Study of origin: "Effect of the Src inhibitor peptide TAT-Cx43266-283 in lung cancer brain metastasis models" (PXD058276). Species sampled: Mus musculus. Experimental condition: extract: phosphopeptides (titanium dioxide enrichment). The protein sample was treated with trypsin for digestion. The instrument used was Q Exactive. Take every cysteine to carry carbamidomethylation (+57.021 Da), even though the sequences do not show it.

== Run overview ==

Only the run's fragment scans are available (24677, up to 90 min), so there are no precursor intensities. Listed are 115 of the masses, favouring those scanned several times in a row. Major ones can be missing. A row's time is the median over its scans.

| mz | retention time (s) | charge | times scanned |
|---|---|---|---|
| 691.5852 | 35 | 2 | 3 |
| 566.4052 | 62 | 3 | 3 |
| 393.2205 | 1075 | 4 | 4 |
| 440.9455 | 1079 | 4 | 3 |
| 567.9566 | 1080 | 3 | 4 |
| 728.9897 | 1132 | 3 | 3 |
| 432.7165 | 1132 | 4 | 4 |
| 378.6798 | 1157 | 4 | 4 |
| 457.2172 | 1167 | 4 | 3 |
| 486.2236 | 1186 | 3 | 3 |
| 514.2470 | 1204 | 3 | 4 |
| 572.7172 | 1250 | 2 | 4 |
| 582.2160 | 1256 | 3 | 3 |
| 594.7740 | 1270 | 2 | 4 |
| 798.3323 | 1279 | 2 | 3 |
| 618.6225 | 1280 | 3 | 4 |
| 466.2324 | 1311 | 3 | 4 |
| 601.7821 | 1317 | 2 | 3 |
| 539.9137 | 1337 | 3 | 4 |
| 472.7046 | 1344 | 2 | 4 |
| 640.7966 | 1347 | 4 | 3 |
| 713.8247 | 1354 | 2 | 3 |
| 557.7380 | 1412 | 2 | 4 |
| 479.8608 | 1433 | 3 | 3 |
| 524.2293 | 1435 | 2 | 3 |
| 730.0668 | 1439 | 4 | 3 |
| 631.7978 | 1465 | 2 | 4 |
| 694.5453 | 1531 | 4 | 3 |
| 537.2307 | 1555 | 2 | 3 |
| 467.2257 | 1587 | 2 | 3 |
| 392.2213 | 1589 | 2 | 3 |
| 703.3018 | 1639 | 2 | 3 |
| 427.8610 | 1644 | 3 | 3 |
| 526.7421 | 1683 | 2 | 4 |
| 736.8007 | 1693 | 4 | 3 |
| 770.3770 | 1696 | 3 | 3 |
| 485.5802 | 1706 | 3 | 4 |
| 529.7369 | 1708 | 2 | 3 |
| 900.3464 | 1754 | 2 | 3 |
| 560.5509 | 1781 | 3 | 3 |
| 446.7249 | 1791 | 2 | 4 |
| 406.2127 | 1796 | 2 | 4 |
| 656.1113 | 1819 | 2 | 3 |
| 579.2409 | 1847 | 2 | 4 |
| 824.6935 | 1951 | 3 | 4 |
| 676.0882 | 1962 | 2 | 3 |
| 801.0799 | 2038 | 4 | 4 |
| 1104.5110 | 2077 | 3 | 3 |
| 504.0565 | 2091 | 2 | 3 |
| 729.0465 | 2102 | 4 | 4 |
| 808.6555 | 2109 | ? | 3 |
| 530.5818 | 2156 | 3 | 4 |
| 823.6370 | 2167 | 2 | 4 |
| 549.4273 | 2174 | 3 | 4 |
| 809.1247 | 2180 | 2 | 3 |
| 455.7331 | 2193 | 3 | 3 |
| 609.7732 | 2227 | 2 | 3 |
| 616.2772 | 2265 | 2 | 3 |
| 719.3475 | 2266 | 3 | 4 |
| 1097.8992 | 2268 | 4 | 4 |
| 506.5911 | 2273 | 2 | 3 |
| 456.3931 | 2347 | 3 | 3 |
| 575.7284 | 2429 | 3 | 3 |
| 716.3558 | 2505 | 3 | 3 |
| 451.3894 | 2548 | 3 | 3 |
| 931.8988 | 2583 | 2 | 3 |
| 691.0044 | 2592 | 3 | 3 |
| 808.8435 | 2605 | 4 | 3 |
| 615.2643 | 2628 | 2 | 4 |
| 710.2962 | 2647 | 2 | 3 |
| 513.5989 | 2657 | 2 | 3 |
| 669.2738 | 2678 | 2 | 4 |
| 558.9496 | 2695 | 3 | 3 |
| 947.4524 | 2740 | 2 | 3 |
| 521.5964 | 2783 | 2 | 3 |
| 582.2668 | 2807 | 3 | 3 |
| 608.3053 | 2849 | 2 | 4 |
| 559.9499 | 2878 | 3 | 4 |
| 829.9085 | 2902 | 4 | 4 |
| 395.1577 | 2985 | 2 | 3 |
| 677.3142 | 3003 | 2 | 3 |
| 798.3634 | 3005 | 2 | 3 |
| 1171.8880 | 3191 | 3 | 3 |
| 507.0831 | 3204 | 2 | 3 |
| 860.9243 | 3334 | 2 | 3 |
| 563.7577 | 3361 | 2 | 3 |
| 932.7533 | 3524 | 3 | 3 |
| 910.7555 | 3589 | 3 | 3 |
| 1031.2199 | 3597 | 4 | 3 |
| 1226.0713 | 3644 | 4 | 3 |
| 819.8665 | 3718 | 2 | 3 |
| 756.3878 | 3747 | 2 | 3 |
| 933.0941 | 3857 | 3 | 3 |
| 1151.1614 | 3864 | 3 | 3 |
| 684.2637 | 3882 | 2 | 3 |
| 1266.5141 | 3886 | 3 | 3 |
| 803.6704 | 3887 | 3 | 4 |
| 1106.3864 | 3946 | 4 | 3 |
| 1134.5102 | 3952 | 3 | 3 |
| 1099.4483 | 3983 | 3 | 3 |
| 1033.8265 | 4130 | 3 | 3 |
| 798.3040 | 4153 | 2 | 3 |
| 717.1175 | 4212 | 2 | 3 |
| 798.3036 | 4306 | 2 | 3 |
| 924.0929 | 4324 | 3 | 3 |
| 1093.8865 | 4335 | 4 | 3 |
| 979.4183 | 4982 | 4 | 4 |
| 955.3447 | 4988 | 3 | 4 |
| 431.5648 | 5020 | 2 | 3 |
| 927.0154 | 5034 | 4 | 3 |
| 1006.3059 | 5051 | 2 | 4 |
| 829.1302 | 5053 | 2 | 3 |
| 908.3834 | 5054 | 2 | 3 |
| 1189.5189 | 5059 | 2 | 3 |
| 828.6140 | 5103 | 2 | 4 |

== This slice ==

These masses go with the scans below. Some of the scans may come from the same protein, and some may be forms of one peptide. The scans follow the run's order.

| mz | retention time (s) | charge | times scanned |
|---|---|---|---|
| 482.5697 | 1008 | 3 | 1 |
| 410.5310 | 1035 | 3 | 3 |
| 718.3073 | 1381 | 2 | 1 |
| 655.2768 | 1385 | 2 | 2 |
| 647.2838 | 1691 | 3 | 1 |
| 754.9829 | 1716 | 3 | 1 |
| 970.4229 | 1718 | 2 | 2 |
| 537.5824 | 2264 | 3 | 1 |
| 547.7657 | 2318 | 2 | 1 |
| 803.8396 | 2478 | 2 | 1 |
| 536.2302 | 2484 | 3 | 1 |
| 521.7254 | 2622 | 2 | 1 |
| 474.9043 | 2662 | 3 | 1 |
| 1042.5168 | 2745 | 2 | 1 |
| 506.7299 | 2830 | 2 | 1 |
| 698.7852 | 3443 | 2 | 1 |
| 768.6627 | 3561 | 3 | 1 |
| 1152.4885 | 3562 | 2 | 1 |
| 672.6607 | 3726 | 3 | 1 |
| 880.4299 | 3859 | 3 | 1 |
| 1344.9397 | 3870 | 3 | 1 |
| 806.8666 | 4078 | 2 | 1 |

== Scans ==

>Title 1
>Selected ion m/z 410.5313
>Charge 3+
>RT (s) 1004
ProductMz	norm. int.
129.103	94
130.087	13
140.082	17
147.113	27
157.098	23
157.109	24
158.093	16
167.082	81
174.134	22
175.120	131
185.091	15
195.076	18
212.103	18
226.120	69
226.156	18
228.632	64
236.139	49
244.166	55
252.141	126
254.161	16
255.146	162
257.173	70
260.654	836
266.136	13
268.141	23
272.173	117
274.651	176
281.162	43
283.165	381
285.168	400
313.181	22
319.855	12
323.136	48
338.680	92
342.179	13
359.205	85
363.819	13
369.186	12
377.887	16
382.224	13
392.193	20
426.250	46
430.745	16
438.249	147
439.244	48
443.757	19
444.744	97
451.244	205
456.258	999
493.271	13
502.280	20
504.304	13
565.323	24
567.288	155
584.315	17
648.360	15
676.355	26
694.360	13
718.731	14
Likeliest peptide: RQPS[+79.9663]PQPSPR
Probability correct: 99%
Peak assignments:
- 175.120: y1
- 272.173: y2
- 359.205: y3
- 456.258: y4
- 228.632: y4 2+
- 584.315: y5
- 285.168: b2
- 382.224: b3
- 157.109: y1-H2O
- 158.093: y1-NH3
- 254.161: y2-H2O
- 255.146: y2-NH3
- 342.179: y3-NH3
- 438.249: y4-H2O
- 567.288: y5-NH3
- 268.141: b2-NH3
- 451.244: b4-H3PO4
- 274.651: b5-H3PO4 2+
- 676.355: b6-H3PO4
- 338.680: b6-H3PO4 2+
- 257.173: a2
- 157.098: int. PS-CO
- 167.082: int. PS-H2O
- 185.091: int. PS
- 226.120: int. QP

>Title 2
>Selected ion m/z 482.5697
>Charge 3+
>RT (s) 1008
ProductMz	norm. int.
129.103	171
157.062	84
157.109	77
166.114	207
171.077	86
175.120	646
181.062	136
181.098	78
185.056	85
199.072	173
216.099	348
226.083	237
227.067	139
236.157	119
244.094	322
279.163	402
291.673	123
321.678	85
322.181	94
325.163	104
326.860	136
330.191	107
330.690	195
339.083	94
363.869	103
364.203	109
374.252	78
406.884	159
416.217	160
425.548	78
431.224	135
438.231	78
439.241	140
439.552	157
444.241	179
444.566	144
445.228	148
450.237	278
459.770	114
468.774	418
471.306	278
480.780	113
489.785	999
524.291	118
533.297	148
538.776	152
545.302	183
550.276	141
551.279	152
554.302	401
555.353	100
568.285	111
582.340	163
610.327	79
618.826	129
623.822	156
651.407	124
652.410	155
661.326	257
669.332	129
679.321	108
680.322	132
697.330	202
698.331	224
Likeliest peptide: EGRPQEPT[+79.9663]PAKR
Probability correct: 90%
Peak assignments:
- 175.120: y1
- 374.252: y3
- 471.306: y4
- 236.157: y4 2+
- 568.285: b5
- 697.330: b6
- 157.109: y1-H2O
- 325.163: b3-H2O
- 550.276: b5-H2O
- 679.321: b6-H2O
- 669.332: a6

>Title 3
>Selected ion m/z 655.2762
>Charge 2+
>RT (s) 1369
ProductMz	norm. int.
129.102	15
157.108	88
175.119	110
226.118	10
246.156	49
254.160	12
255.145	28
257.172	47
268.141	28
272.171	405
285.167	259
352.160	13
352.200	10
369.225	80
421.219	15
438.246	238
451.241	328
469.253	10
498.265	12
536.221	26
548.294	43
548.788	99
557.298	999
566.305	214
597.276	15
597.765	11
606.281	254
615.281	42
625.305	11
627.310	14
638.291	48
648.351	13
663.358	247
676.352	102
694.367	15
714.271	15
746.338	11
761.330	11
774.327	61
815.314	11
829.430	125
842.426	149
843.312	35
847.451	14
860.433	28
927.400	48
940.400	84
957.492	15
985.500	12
Relative to scan 1, the neutral mass is about 79.97 Da heavier. Shared peaks include scan 1's b2, y1 and y2. Shifted by that mass: scan 1's y4 to 536.221.
Likeliest peptide: RQPS[+79.9663]PQPS[+79.9663]PR
Probability correct: 99%
Peak assignments:
- 175.119: y1
- 272.171: y2
- 536.221: y4
- 761.330: y6
- 285.167: b2
- 774.327: b6
- 157.108: y1-H2O
- 254.160: y2-H2O
- 255.145: y2-NH3
- 438.246: y4-H3PO4
- 566.305: y5-H3PO4
- 663.358: y6-H3PO4
- 927.400: y8-H3PO4
- 268.141: b2-NH3
- 451.241: b4-H3PO4
- 548.294: b5-H3PO4
- 676.352: b6-H3PO4
- 940.400: b8-H3PO4
- 257.172: a2
- 606.281: p-H3PO4 2+
- 226.118: int. QP

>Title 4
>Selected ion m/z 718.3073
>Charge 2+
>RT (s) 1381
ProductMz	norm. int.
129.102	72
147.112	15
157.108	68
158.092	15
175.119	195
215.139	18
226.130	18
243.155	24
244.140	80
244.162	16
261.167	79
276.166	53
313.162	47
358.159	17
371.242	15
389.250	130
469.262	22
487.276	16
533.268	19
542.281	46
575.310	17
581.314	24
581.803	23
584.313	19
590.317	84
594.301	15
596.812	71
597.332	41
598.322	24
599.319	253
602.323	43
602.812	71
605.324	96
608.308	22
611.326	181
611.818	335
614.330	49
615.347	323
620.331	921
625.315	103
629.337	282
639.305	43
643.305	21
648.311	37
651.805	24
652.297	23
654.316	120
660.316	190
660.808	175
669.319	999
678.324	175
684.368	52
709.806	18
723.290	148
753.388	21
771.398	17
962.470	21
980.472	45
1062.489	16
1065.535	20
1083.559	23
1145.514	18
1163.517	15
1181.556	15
Likeliest peptide: RSS[+79.9663]RSS[+79.9663]PELTR
Probability correct: 70%
Could also be: RS[+79.9663]SRSS[+79.9663]PELTR, probability 15%; RSSRS[+79.9663]S[+79.9663]PELTR, probability 5%
The site of the modification is ambiguous.
Peak assignments for the first candidate:
- 175.119: y1
- 276.166: y2
- 389.250: y3
- 615.347: y5
- 244.140: b2
- 157.108: y1-H2O
- 158.092: y1-NH3
- 371.242: y3-H2O
- 597.332: y5-H2O
- 598.322: y5-NH3
- 684.368: y6-H3PO4
- 771.398: y7-H3PO4
- 226.130: b2-H2O
- 313.162: b3-H3PO4
- 469.262: b4-H3PO4
- 723.290: b6-H3PO4
- 1163.517: b10-H3PO4
- 669.319: p-H3PO4 2+

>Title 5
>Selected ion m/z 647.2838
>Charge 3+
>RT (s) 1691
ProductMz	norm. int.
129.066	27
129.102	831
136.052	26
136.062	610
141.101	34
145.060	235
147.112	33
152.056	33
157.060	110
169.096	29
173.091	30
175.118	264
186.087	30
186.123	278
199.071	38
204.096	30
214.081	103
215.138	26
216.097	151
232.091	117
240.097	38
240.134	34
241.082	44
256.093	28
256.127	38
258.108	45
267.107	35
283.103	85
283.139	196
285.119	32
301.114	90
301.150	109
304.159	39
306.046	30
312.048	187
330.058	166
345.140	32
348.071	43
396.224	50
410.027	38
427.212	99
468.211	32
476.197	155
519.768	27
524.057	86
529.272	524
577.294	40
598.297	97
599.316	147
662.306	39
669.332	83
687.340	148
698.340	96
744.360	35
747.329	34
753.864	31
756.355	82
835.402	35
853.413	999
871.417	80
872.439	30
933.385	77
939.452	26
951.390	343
Likeliest peptide: SGSSQELDGKPSAS[+79.9663]PQER
Probability correct: 90%
Could also be: SGSSQELDGKPS[+79.9663]ASPQER, probability 10%
The site of the modification is ambiguous.
Peak assignments for the first candidate:
- 175.118: y1
- 304.159: y2
- 529.272: y4
- 951.390: y8
- 476.197: y8 2+
- 747.329: y13 2+
- 145.060: b2
- 232.091: b3
- 598.297: y5-H3PO4
- 669.332: y6-H3PO4
- 756.355: y7-H3PO4
- 853.413: y8-H3PO4
- 933.385: y8-H2O
- 427.212: y8-H3PO4 2+
- 519.768: y10-H3PO4 2+
- 698.340: y13-H3PO4 2+
- 214.081: b3-H2O
- 301.114: b4-H2O
- 204.096: a3
- 186.123: int. GK
- 216.097: int. SQ
- 240.097: int. QE-H2O
- 256.127: int. PSA
- 258.108: int. QE
- 301.150: int. DGK
- 345.140: int. SQE

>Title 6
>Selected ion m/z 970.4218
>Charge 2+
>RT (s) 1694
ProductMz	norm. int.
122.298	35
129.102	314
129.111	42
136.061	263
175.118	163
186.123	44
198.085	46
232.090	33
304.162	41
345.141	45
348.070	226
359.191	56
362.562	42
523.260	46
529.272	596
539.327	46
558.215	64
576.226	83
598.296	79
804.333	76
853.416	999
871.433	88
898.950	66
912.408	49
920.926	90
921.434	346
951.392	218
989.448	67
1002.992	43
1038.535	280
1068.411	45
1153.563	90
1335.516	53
The same neutral mass as scan 5, at another charge and at about the same time. The peaks in common include that scan's b3, y1, y2, y4 and y8.
Likeliest peptide: SGSSQELDGKPSAS[+79.9663]PQER
Probability correct: 95%
Peak assignments:
- 175.118: y1
- 304.162: y2
- 529.272: y4
- 951.392: y8
- 232.090: b3
- 576.226: b6
- 804.333: b8
- 989.448: b10
- 598.296: y5-H3PO4
- 853.416: y8-H3PO4
- 1038.535: y10-H3PO4
- 1153.563: y11-H3PO4
- 558.215: b6-H2O
- 921.434: p-H3PO4 2+
- 186.123: int. GK
- 345.141: int. SQE

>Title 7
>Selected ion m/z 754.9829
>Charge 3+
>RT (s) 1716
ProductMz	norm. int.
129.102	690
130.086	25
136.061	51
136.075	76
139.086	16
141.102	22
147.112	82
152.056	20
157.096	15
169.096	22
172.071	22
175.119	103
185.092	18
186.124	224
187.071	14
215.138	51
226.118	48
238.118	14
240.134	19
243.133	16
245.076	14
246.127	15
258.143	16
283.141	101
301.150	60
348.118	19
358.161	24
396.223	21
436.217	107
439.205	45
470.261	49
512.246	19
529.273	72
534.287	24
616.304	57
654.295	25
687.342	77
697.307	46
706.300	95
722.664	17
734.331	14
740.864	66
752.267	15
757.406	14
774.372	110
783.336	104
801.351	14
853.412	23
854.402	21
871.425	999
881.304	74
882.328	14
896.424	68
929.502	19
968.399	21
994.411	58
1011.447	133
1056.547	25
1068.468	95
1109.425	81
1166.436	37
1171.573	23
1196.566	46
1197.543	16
Likeliest peptide: S[+79.9663]RSGSS[+79.9663]QELDGKPSASPQER
Probability correct: 20%
Could also be: S[+79.9663]RSGS[+79.9663]SQELDGKPSASPQER, probability 20%; S[+79.9663]RS[+79.9663]GSSQELDGKPSASPQER, probability 20%; SRSGS[+79.9663]S[+79.9663]QELDGKPSASPQER, probability 10%; something unlisted, probability 30%
The site of the modification is ambiguous.
Peak assignments for the first candidate:
- 175.119: y1
- 529.273: y4
- 616.304: y5
- 687.342: y6
- 774.372: y7
- 871.425: y8
- 436.217: y8 2+
- 1056.547: y10
- 1171.573: y11
- 512.246: y4-NH3
- 853.412: y8-H2O
- 854.402: y8-NH3
- 752.267: b7-H3PO4
- 1109.425: b10-H3PO4
- 1166.436: b11-H3PO4
- 157.096: int. PS-CO
- 185.092: int. PS
- 186.124: int. GK
- 215.138: int. EL-CO
- 226.118: int. PQ
- 243.133: int. EL
- 301.150: int. DGK
- 358.161: int. ELD

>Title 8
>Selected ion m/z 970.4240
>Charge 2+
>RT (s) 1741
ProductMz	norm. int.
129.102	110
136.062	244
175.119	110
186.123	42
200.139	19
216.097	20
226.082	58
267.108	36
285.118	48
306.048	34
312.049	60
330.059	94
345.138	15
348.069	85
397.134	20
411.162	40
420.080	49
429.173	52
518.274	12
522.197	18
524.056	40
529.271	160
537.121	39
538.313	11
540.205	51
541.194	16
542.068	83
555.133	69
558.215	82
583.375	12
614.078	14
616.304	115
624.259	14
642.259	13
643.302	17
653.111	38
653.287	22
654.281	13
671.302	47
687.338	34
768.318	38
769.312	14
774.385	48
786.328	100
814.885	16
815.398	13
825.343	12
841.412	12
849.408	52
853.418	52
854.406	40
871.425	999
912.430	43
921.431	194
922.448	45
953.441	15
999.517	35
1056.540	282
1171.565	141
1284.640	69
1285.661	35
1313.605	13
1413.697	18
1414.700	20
Likeliest peptide: SGS[+79.9663]SQELDGKPSASPQER
Probability correct: 60%
Could also be: SGSS[+79.9663]QELDGKPSASPQER, probability 25%; S[+79.9663]GSSQELDGKPSASPQER, probability 15%
The site of the modification is ambiguous.
Peak assignments for the first candidate:
- 175.119: y1
- 529.271: y4
- 616.304: y5
- 687.338: y6
- 871.425: y8
- 999.517: y9
- 1056.540: y10
- 1171.565: y11
- 1284.640: y12
- 1413.697: y13
- 814.885: y15 2+
- 853.418: y8-H2O
- 854.406: y8-NH3
- 849.408: y16-H3PO4 2+
- 429.173: b5-H3PO4
- 558.215: b6-H3PO4
- 671.302: b7-H3PO4
- 786.328: b8-H3PO4
- 1313.605: b14-H3PO4
- 921.431: p-H3PO4 2+
- 186.123: int. GK
- 216.097: int. SQ
- 345.138: int. SQE
- 1414.700: y13 13C

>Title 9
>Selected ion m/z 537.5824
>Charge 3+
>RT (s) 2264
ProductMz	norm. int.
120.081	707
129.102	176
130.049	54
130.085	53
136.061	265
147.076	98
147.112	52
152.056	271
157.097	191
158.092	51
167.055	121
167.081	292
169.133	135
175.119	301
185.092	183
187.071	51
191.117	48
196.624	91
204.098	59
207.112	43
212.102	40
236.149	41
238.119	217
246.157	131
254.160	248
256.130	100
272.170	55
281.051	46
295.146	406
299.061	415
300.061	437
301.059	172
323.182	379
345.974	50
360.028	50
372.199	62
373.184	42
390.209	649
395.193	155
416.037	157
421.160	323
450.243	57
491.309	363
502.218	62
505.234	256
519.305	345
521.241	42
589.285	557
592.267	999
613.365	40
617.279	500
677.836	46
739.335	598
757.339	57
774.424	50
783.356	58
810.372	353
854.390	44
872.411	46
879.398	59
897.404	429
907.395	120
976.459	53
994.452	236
Likeliest peptide: PRS[+79.9663]PVPSAFSDQSR
Probability correct: 99%
Peak assignments:
- 175.119: y1
- 390.209: y3
- 505.234: y4
- 592.267: y5
- 739.335: y6
- 810.372: y7
- 897.404: y8
- 994.452: y9
- 757.339: y13 2+
- 254.160: b2
- 421.160: b3
- 617.279: b5
- 158.092: y1-NH3
- 372.199: y3-H2O
- 373.184: y3-NH3
- 879.398: y8-H2O
- 236.149: b2-H2O
- 323.182: b3-H3PO4
- 519.305: b5-H3PO4
- 783.356: b7-H2O
- 774.424: b8-H3PO4
- 854.390: b8-H2O
- 589.285: a5
- 157.097: int. PS-CO
- 167.081: int. PS-H2O
- 185.092: int. PS
- 238.119: int. PSA-H2O
- 256.130: int. PSA
- 120.081: imm. F

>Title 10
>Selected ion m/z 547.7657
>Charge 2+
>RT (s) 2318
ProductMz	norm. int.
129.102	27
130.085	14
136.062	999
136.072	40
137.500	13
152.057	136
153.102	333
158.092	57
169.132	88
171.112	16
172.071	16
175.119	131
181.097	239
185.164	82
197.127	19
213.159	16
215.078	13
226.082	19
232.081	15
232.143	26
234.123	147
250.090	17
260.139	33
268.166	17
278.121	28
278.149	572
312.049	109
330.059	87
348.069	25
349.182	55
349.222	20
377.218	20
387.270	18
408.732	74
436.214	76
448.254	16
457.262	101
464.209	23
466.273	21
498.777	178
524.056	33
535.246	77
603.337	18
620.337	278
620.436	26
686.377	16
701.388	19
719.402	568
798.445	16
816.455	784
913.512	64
Likeliest peptide: T[+79.9663]PPVALSSSR
Probability correct: 99%
Peak assignments:
- 175.119: y1
- 349.182: y3
- 436.214: y4
- 620.337: y6
- 719.402: y7
- 816.455: y8
- 408.732: y8 2+
- 913.512: y9
- 457.262: y9 2+
- 158.092: y1-NH3
- 701.388: y7-H2O
- 798.445: y8-H2O
- 181.097: b2-H3PO4
- 278.149: b3-H3PO4
- 377.218: b4-H3PO4
- 448.254: b5-H3PO4
- 498.777: p-H3PO4 2+
- 169.132: int. PV-CO
- 171.112: int. VA
- 197.127: int. PV
- 268.166: int. PVA

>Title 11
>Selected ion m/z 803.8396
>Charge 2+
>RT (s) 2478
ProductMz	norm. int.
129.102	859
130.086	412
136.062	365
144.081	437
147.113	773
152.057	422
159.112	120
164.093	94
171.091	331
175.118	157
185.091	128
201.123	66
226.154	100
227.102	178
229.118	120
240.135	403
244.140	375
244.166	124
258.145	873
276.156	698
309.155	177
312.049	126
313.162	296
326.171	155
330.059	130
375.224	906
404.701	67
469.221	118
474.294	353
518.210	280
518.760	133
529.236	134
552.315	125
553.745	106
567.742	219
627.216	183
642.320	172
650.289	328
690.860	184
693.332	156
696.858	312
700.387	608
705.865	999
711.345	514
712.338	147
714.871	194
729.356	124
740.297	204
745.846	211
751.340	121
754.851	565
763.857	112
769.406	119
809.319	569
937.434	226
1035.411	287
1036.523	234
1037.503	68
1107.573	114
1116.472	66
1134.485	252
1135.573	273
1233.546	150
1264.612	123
Likeliest peptide: RSS[+79.9663]SELS[+79.9663]PEVVEK
Probability correct: 70%
Could also be: RSSS[+79.9663]ELS[+79.9663]PEVVEK, probability 20%; RS[+79.9663]SSELS[+79.9663]PEVVEK, probability 10%
The site of the modification is ambiguous.
Peak assignments for the first candidate:
- 147.113: y1
- 276.156: y2
- 375.224: y3
- 474.294: y4
- 700.387: y6
- 244.140: b2
- 627.216: b5
- 740.297: b6
- 129.102: y1-H2O
- 130.086: y1-NH3
- 258.145: y2-H2O
- 769.406: y7-H3PO4
- 313.162: b3-H3PO4
- 529.236: b5-H3PO4
- 642.320: b6-H3PO4
- 809.319: b7-H3PO4
- 1035.411: b9-H3PO4
- 518.210: b9-H3PO4 2+
- 1134.485: b10-H3PO4
- 567.742: b10-H3PO4 2+
- 1233.546: b11-H3PO4
- 754.851: p-H3PO4 2+
- 201.123: int. EV-CO
- 227.102: int. PE
- 229.118: int. EV
- 326.171: int. PEV

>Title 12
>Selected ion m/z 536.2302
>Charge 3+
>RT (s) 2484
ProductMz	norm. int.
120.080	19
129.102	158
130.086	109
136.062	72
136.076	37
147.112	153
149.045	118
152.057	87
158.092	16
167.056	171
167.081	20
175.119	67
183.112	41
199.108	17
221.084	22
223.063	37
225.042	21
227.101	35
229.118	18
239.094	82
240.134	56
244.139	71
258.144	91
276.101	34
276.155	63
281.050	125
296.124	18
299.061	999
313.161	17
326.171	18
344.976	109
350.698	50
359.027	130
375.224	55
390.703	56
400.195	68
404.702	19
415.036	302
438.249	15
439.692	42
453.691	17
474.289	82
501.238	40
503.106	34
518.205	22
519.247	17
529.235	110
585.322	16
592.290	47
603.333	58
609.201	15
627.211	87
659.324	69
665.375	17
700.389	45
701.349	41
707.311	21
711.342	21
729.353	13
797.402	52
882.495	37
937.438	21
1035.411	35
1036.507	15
Likeliest peptide: RSS[+79.9663]SELS[+79.9663]PEVVEK
Probability correct: 75%
Could also be: RSSS[+79.9663]ELS[+79.9663]PEVVEK, probability 15%; RS[+79.9663]SSELS[+79.9663]PEVVEK, probability 10%
The site of the modification is ambiguous.
Peak assignments for the first candidate:
- 147.112: y1
- 276.155: y2
- 375.224: y3
- 474.289: y4
- 603.333: y5
- 700.389: y6
- 350.698: y6 2+
- 244.139: b2
- 627.211: b5
- 129.102: y1-H2O
- 130.086: y1-NH3
- 258.144: y2-H2O
- 585.322: y5-H2O
- 882.495: y8-H3PO4
- 313.161: b3-H3PO4
- 400.195: b4-H3PO4
- 529.235: b5-H3PO4
- 609.201: b5-H2O
- 453.691: b8-H3PO4 2+
- 1035.411: b9-H3PO4
- 518.205: b9-H3PO4 2+
- 326.171: int. PEV

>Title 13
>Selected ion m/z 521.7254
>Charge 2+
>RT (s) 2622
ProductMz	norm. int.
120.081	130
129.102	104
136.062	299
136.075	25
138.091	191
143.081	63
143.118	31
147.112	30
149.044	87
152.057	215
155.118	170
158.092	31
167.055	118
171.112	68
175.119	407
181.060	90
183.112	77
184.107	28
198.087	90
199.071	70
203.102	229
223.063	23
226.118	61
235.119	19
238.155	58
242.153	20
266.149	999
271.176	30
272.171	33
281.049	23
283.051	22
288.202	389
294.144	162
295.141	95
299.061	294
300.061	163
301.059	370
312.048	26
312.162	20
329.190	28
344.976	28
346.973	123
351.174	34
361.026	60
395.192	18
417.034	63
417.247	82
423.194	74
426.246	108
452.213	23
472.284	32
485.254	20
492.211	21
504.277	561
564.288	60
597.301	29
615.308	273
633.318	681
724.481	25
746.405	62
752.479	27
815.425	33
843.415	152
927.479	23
Likeliest peptide: ES[+79.9663]IESEIR
Probability correct: 99%
Peak assignments:
- 175.119: y1
- 288.202: y2
- 417.247: y3
- 504.277: y4
- 633.318: y5
- 746.405: y6
- 158.092: y1-NH3
- 271.176: y2-NH3
- 615.308: y5-H2O
- 815.425: y7-H3PO4
- 199.071: b2-H3PO4

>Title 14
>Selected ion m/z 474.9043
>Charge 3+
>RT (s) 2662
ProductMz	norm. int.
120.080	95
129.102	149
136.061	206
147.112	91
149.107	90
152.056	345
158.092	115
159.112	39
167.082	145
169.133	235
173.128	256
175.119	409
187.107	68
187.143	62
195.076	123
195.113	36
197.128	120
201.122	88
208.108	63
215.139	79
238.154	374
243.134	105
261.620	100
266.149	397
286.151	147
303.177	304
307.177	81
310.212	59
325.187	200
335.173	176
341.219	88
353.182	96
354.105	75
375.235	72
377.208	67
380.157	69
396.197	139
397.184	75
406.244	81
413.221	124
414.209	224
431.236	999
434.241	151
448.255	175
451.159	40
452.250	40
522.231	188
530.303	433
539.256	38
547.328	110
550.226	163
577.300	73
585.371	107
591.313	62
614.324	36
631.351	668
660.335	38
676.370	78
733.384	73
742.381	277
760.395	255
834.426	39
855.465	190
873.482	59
Likeliest peptide: VSS[+79.9663]PVLETVQQR
Probability correct: 95%
Peak assignments:
- 175.119: y1
- 303.177: y2
- 431.236: y3
- 530.303: y4
- 631.351: y5
- 760.395: y6
- 873.482: y7
- 187.107: b2
- 354.105: b3
- 451.159: b4
- 550.226: b5
- 158.092: y1-NH3
- 286.151: y2-NH3
- 414.209: y3-NH3
- 614.324: y5-NH3
- 307.177: y5-H2O 2+
- 742.381: y6-H2O
- 855.465: y7-H2O
- 353.182: b4-H3PO4
- 452.250: b5-H3PO4
- 159.112: a2
- 522.231: a5
- 169.133: int. PV-CO
- 173.128: int. TV-CO
- 197.128: int. PV
- 201.122: int. TV
- 215.139: int. LE-CO
- 243.134: int. LE
- 310.212: int. PVL

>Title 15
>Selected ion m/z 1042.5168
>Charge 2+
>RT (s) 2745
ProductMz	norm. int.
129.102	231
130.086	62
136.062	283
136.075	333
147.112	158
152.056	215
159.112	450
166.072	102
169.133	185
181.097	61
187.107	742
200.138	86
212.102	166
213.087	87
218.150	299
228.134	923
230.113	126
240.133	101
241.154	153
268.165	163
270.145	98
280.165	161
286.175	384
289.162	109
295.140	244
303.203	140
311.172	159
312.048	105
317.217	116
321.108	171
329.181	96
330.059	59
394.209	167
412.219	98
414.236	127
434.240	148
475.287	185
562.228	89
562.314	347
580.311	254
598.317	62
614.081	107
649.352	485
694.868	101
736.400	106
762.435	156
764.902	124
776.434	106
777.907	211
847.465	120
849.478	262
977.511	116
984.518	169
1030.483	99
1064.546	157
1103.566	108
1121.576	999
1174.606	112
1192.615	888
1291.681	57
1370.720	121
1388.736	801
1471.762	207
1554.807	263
Likeliest peptide: SVVQTT[+79.9663]PVAGSQSLSSGTVAK
Probability correct: 95%
Peak assignments:
- 147.112: y1
- 218.150: y2
- 317.217: y3
- 475.287: y5
- 562.314: y6
- 649.352: y7
- 762.435: y8
- 977.511: y10
- 1064.546: y11
- 1121.576: y12
- 1192.615: y13
- 1291.681: y14
- 1388.736: y15
- 694.868: y15 2+
- 187.107: b2
- 286.175: b3
- 414.236: b4
- 129.102: y1-H2O
- 130.086: y1-NH3
- 200.138: y2-H2O
- 1103.566: y12-H2O
- 1174.606: y13-H2O
- 1370.720: y15-H2O
- 1471.762: y16-H3PO4
- 268.165: b3-H2O
- 598.317: b6-H3PO4
- 159.112: a2
- 212.102: int. QT-H2O
- 228.134: int. VQ
- 230.113: int. QT
- 311.172: int. VQT-H2O
- 329.181: int. VQT
- 412.219: int. PVAGS

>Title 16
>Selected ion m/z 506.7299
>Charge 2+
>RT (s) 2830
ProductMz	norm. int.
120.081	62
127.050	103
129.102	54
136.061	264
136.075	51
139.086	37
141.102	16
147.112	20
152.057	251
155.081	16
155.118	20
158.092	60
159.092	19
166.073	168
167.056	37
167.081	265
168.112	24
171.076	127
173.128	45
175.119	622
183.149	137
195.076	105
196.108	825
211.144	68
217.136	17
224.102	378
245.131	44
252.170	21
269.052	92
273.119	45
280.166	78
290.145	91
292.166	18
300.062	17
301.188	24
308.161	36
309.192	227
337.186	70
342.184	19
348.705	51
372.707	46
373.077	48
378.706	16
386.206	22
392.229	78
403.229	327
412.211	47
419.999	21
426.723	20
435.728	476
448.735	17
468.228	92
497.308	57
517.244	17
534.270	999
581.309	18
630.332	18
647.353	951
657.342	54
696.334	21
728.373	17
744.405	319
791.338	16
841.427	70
Likeliest peptide: TS[+79.9663]PLMLDR
Probability correct: 85%
Could also be: T[+79.9663]SPLMLDR, probability 15%
The site of the modification is ambiguous.
Peak assignments for the first candidate:
- 175.119: y1
- 290.145: y2
- 403.229: y3
- 534.270: y4
- 647.353: y5
- 744.405: y6
- 372.707: y6 2+
- 269.052: b2
- 158.092: y1-NH3
- 273.119: y2-NH3
- 386.206: y3-NH3
- 517.244: y4-NH3
- 630.332: y5-NH3
- 171.076: b2-H3PO4
- 183.149: int. PL-CO
- 211.144: int. PL
- 217.136: int. LM-CO
- 245.131: int. LM
- 342.184: int. PLM

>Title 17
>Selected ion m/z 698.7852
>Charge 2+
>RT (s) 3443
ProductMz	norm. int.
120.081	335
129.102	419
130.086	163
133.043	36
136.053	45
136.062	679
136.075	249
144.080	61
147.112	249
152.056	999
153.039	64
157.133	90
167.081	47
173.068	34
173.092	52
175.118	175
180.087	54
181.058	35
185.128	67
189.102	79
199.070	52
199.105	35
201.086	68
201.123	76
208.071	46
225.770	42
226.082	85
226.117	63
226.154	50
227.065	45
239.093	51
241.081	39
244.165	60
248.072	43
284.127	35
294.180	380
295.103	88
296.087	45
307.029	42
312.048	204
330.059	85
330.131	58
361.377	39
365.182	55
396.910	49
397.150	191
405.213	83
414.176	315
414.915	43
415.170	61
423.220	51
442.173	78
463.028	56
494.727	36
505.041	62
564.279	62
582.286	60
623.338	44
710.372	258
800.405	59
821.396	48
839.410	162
Likeliest peptide: ENS[+79.9663]FESSLEFK
Probability correct: 99%
Peak assignments:
- 147.112: y1
- 294.180: y2
- 423.220: y3
- 623.338: y5
- 710.372: y6
- 839.410: y7
- 129.102: y1-H2O
- 130.086: y1-NH3
- 405.213: y3-H2O
- 821.396: y7-H2O
- 226.082: b2-H2O
- 227.065: b2-NH3
- 120.081: imm. F

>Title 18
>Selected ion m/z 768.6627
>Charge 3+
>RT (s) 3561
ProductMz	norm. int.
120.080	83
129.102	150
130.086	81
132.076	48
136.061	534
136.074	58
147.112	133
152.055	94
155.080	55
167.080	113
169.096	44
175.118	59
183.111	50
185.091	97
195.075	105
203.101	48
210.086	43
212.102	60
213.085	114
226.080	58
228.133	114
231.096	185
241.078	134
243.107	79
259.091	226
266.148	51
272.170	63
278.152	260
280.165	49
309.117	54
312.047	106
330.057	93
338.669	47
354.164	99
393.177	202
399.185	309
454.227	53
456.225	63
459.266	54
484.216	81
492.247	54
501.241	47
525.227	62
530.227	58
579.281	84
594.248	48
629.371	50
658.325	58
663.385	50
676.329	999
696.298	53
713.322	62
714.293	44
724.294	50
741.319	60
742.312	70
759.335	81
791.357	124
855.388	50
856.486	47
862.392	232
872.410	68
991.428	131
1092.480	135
Likeliest peptide: EELNGS[+79.9663]FLNQTEADPSVDMK
Probability correct: 99%
Peak assignments:
- 147.112: y1
- 278.152: y2
- 393.177: y3
- 492.247: y4
- 579.281: y5
- 676.329: y6
- 338.669: y6 2+
- 791.357: y7
- 862.392: y8
- 991.428: y9
- 1092.480: y10
- 259.091: b2
- 129.102: y1-H2O
- 130.086: y1-NH3
- 658.325: y6-H2O
- 241.078: b2-H2O
- 354.164: b3-H2O
- 525.227: b5-H2O
- 872.410: b8-H3PO4
- 231.096: a2
- 167.080: int. PS-H2O
- 185.091: int. PS
- 213.085: int. DP
- 228.133: int. LN
- 243.107: int. NQ
- 399.185: int. DPSV
- 530.227: int. PSVDM
- 120.080: imm. F

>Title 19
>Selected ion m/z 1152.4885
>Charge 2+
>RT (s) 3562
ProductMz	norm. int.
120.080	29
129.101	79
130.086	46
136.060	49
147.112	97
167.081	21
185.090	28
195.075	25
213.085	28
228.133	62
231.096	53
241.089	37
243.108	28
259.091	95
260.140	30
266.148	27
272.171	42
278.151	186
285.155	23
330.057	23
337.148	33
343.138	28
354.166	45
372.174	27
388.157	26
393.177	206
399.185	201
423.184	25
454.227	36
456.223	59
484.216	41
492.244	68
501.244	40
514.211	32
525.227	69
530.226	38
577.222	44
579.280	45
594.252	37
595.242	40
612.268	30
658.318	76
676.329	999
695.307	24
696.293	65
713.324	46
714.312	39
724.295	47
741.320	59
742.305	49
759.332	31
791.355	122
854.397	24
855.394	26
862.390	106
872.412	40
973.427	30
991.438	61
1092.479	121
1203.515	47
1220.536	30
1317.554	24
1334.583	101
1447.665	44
Same neutral mass as scan 18, at another charge and at about the same time. Recurring here: that scan's y3, y4, y5, y6, y7, y8, y9 and y10.
Likeliest peptide: EELNGS[+79.9663]FLNQTEADPSVDMK
Probability correct: 99%
Peak assignments:
- 147.112: y1
- 278.151: y2
- 393.177: y3
- 492.244: y4
- 579.280: y5
- 676.329: y6
- 791.355: y7
- 862.390: y8
- 991.438: y9
- 1092.479: y10
- 1220.536: y11
- 1334.583: y12
- 1447.665: y13
- 259.091: b2
- 372.174: b3
- 129.101: y1-H2O
- 130.086: y1-NH3
- 260.140: y2-H2O
- 658.318: y6-H2O
- 973.427: y9-H2O
- 1203.515: y11-NH3
- 1317.554: y12-NH3
- 354.166: b3-H2O
- 525.227: b5-H2O
- 759.332: b7-H3PO4
- 872.412: b8-H3PO4
- 231.096: a2
- 167.081: int. PS-H2O
- 185.090: int. PS
- 213.085: int. DP
- 228.133: int. LN
- 243.108: int. NQ
- 285.155: int. LNG
- 399.185: int. DPSV
- 530.226: int. PSVDM
- 120.080: imm. F

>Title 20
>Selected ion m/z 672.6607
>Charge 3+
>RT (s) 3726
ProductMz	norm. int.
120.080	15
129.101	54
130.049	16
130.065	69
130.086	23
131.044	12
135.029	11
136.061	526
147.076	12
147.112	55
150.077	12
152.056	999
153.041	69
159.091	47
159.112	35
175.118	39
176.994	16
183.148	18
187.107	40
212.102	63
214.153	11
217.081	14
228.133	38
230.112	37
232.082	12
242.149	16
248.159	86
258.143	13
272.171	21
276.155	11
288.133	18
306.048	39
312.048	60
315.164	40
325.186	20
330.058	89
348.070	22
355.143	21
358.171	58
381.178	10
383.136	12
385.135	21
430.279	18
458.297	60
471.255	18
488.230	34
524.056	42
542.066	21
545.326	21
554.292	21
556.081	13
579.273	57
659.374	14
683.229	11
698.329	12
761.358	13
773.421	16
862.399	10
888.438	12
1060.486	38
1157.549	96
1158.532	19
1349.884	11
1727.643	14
Likeliest peptide: [+43.0058]-SVQLTWTPGDDNNSPITK
Probability correct: 90%
Peak assignments:
- 147.112: y1
- 248.159: y2
- 458.297: y4
- 545.326: y5
- 659.374: y6
- 773.421: y7
- 888.438: y8
- 1060.486: y10
- 1157.549: y11
- 579.273: y11 2+
- 131.044: b1
- 230.112: b2
- 358.171: b3
- 471.255: b4
- 129.101: y1-H2O
- 130.086: y1-NH3
- 212.102: b2-H2O
- 554.292: b5-H2O
- 385.135: int. PGDD
- 159.091: imm. W

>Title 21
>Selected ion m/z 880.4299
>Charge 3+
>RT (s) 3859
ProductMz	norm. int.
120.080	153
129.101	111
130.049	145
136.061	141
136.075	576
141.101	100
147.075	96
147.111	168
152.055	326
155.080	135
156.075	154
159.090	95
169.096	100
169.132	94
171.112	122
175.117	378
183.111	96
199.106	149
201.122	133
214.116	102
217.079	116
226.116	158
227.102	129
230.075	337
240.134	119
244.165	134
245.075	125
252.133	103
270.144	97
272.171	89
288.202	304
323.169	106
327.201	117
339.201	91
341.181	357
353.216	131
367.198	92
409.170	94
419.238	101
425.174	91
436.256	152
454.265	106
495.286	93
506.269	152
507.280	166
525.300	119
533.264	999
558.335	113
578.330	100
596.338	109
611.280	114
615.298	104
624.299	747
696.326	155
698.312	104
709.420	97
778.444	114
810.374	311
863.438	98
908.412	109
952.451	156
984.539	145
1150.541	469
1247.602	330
Likeliest peptide: TPAALAALS[+79.9663]LTGSGTPPTAANYPSSSR
Probability correct: 40%
Could also be: TPAALAALSLTGS[+79.9663]GTPPTAANYPSSSR, probability 25%; TPAALAALSLTGSGT[+79.9663]PPTAANYPSSSR, probability 20%; TPAALAALSLT[+79.9663]GSGTPPTAANYPSSSR, probability 15%
The site of the modification is ambiguous.
Peak assignments for the first candidate:
- 175.117: y1
- 533.264: y5
- 696.326: y6
- 810.374: y7
- 952.451: y9
- 1150.541: y11
- 1247.602: y12
- 624.299: y12 2+
- 199.106: b2
- 270.144: b3
- 341.181: b4
- 454.265: b5
- 525.300: b6
- 596.338: b7
- 709.420: b8
- 615.298: y12-H2O 2+
- 252.133: b3-H2O
- 323.169: b4-H2O
- 436.256: b5-H2O
- 507.280: b6-H2O
- 578.330: b7-H2O
- 778.444: b9-H3PO4
- 171.112: a2
- 141.101: int. PA-CO
- 169.096: int. PA
- 240.134: int. PAA
- 327.201: int. AALA
- 353.216: int. PAAL
- 367.198: int. PPTA
- 495.286: int. PAALAA
- 136.075: imm. Y

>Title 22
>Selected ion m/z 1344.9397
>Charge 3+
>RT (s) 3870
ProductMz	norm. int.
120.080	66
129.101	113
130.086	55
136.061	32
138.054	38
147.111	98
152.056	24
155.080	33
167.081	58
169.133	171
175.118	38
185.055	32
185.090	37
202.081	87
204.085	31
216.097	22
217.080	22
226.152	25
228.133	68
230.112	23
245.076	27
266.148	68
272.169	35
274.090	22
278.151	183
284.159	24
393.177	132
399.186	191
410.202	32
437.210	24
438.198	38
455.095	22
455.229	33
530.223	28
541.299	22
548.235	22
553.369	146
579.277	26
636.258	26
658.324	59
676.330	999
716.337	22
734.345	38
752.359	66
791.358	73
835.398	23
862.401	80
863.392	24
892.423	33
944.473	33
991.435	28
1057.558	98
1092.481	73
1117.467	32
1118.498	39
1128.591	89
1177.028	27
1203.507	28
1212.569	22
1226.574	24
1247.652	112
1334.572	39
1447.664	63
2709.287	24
Against scan 18, the neutral mass is about 1728.83 Da heavier. Recurring here: that scan's y1, y2, y3, y5, y6, y7, y9 and y10.
Likeliest peptide: NSGPVSEVNTGFS[+79.9663]PEVKEELNGSFLNQTEADPSVDMK
Probability correct: 50%
Could also be: NSGPVS[+79.9663]EVNTGFSPEVKEELNGSFLNQTEADPSVDMK, probability 20%; NSGPVSEVNTGFSPEVKEELNGS[+79.9663]FLNQTEADPSVDMK, probability 10%; NSGPVSEVNT[+79.9663]GFSPEVKEELNGSFLNQTEADPSVDMK, probability 5%
The site of the modification is ambiguous.
Peak assignments for the first candidate:
- 147.111: y1
- 278.151: y2
- 393.177: y3
- 579.277: y5
- 676.330: y6
- 791.358: y7
- 991.435: y9
- 1092.481: y10
- 1334.572: y12
- 1447.664: y13
- 202.081: b2
- 129.101: y1-H2O
- 130.086: y1-NH3
- 658.324: y6-H2O
- 1203.507: y11-NH3
- 185.055: b2-NH3
- 437.210: b5-H2O
- 438.198: b5-NH3
- 752.359: b8-H2O
- 155.080: int. GP
- 167.081: int. PS-H2O
- 185.090: int. PS
- 216.097: int. NT
- 217.080: int. SE
- 228.133: int. LN
- 230.112: int. QT
- 266.148: int. PVS-H2O
- 284.159: int. PVS
- 399.186: int. DPSV
- 530.223: int. PSVDM
- 120.080: imm. F

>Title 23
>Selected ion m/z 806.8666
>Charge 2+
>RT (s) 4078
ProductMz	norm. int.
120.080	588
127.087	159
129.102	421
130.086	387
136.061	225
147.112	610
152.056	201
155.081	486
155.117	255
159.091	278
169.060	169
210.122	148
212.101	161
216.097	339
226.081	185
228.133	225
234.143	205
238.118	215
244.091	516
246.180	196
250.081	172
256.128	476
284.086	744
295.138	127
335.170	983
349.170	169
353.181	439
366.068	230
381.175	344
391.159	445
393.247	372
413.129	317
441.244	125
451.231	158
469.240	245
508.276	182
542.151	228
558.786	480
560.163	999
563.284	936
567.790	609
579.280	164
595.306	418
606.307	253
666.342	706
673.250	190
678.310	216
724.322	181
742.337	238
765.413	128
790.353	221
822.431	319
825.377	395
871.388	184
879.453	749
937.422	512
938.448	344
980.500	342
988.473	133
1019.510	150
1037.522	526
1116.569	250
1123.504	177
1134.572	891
Likeliest peptide: [-17.0265]-QS[+79.9663]SLPGTGGVASDFVK
Probability correct: 55%
Could also be: [-17.0265]-QSS[+79.9663]LPGTGGVASDFVK, probability 40%
The site of the modification is ambiguous.
Peak assignments for the first candidate:
- 147.112: y1
- 246.180: y2
- 393.247: y3
- 508.276: y4
- 595.306: y5
- 666.342: y6
- 765.413: y7
- 822.431: y8
- 879.453: y9
- 980.500: y10
- 1037.522: y11
- 1134.572: y12
- 567.790: y12 2+
- 366.068: b3
- 129.102: y1-H2O
- 130.086: y1-NH3
- 1019.510: y11-H2O
- 1116.569: y12-H2O
- 558.786: y12-H2O 2+
- 742.337: y15-H2O 2+
- 381.175: b4-H3PO4
- 216.097: int. GTG
- 228.133: int. GVA
- 238.118: int. PGT-H2O
- 256.128: int. PGT
- 469.240: int. PGTGGV
- 120.080: imm. F

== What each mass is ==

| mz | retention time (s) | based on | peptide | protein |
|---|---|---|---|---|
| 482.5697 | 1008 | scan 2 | EGRPQEPT[+79.9663]PAKR | Srrm2 |
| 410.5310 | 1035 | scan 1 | RQPS[+79.9663]PQPSPR | Srrm2 |
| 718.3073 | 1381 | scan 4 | RSS[+79.9663]RSS[+79.9663]PELTR (site uncertain) | Srrm2 |
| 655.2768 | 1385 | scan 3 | RQPS[+79.9663]PQPS[+79.9663]PR | Srrm2 |
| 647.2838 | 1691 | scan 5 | SGSSQELDGKPSAS[+79.9663]PQER (site uncertain) | Srrm2 |
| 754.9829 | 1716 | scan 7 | S[+79.9663]RSGSS[+79.9663]QELDGKPSASPQER (only a guess) | Srrm2, if the peptide is right |
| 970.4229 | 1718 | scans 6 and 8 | SGSSQELDGKPSAS[+79.9663]PQER | Srrm2 |
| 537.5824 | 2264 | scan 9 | PRS[+79.9663]PVPSAFSDQSR | Srrm2 |
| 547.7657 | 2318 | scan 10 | T[+79.9663]PPVALSSSR | Srrm2 |
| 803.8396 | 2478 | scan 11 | RSS[+79.9663]SELS[+79.9663]PEVVEK (site uncertain) | Srrm2 |
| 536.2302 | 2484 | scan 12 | RSS[+79.9663]SELS[+79.9663]PEVVEK (site uncertain) | Srrm2 |
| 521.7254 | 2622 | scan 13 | ES[+79.9663]IESEIR | Vcp |
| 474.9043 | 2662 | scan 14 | VSS[+79.9663]PVLETVQQR | Srrm2 |
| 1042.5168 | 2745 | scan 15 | SVVQTT[+79.9663]PVAGSQSLSSGTVAK | Srrm2 |
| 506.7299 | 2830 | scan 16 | TS[+79.9663]PLMLDR (site uncertain) | Srrm2 |
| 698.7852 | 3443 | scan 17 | ENS[+79.9663]FESSLEFK | Srrm2 |
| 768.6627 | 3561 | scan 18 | EELNGS[+79.9663]FLNQTEADPSVDMK | Srrm2 |
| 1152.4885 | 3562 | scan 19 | EELNGS[+79.9663]FLNQTEADPSVDMK | Srrm2 |
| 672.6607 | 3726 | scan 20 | [+43.0058]-SVQLTWTPGDDNNSPITK | Nrcam |
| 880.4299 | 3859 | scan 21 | TPAALAALS[+79.9663]LTGSGTPPTAANYPSSSR (site uncertain) | Srrm2 |
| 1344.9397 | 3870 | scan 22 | NSGPVSEVNTGFS[+79.9663]PEVKEELNGSFLNQTEADPSVDMK (site uncertain) | Srrm2 |
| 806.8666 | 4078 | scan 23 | [-17.0265]-QS[+79.9663]SLPGTGGVASDFVK (site uncertain) | Wnk2 |

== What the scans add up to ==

- Scans 1, 2, 3, 4, 5, 6, 8, 9, 10, 11, 12, 14, 15, 16, 17, 18, 19, 21 and 22: 14 peptides of Serine/arginine repetitive matrix protein 2 (Srrm2, Q8BTI8). These scans cover residues 1282-1329, 1337-1349, 1358-1369, 1495-1512, 1645-1655, 2056-2065, 2254-2280, 2350-2357, 2402-2436, 2546-2557 and 2653-2662 of its 2703 residues. Scan 7 may belong here too.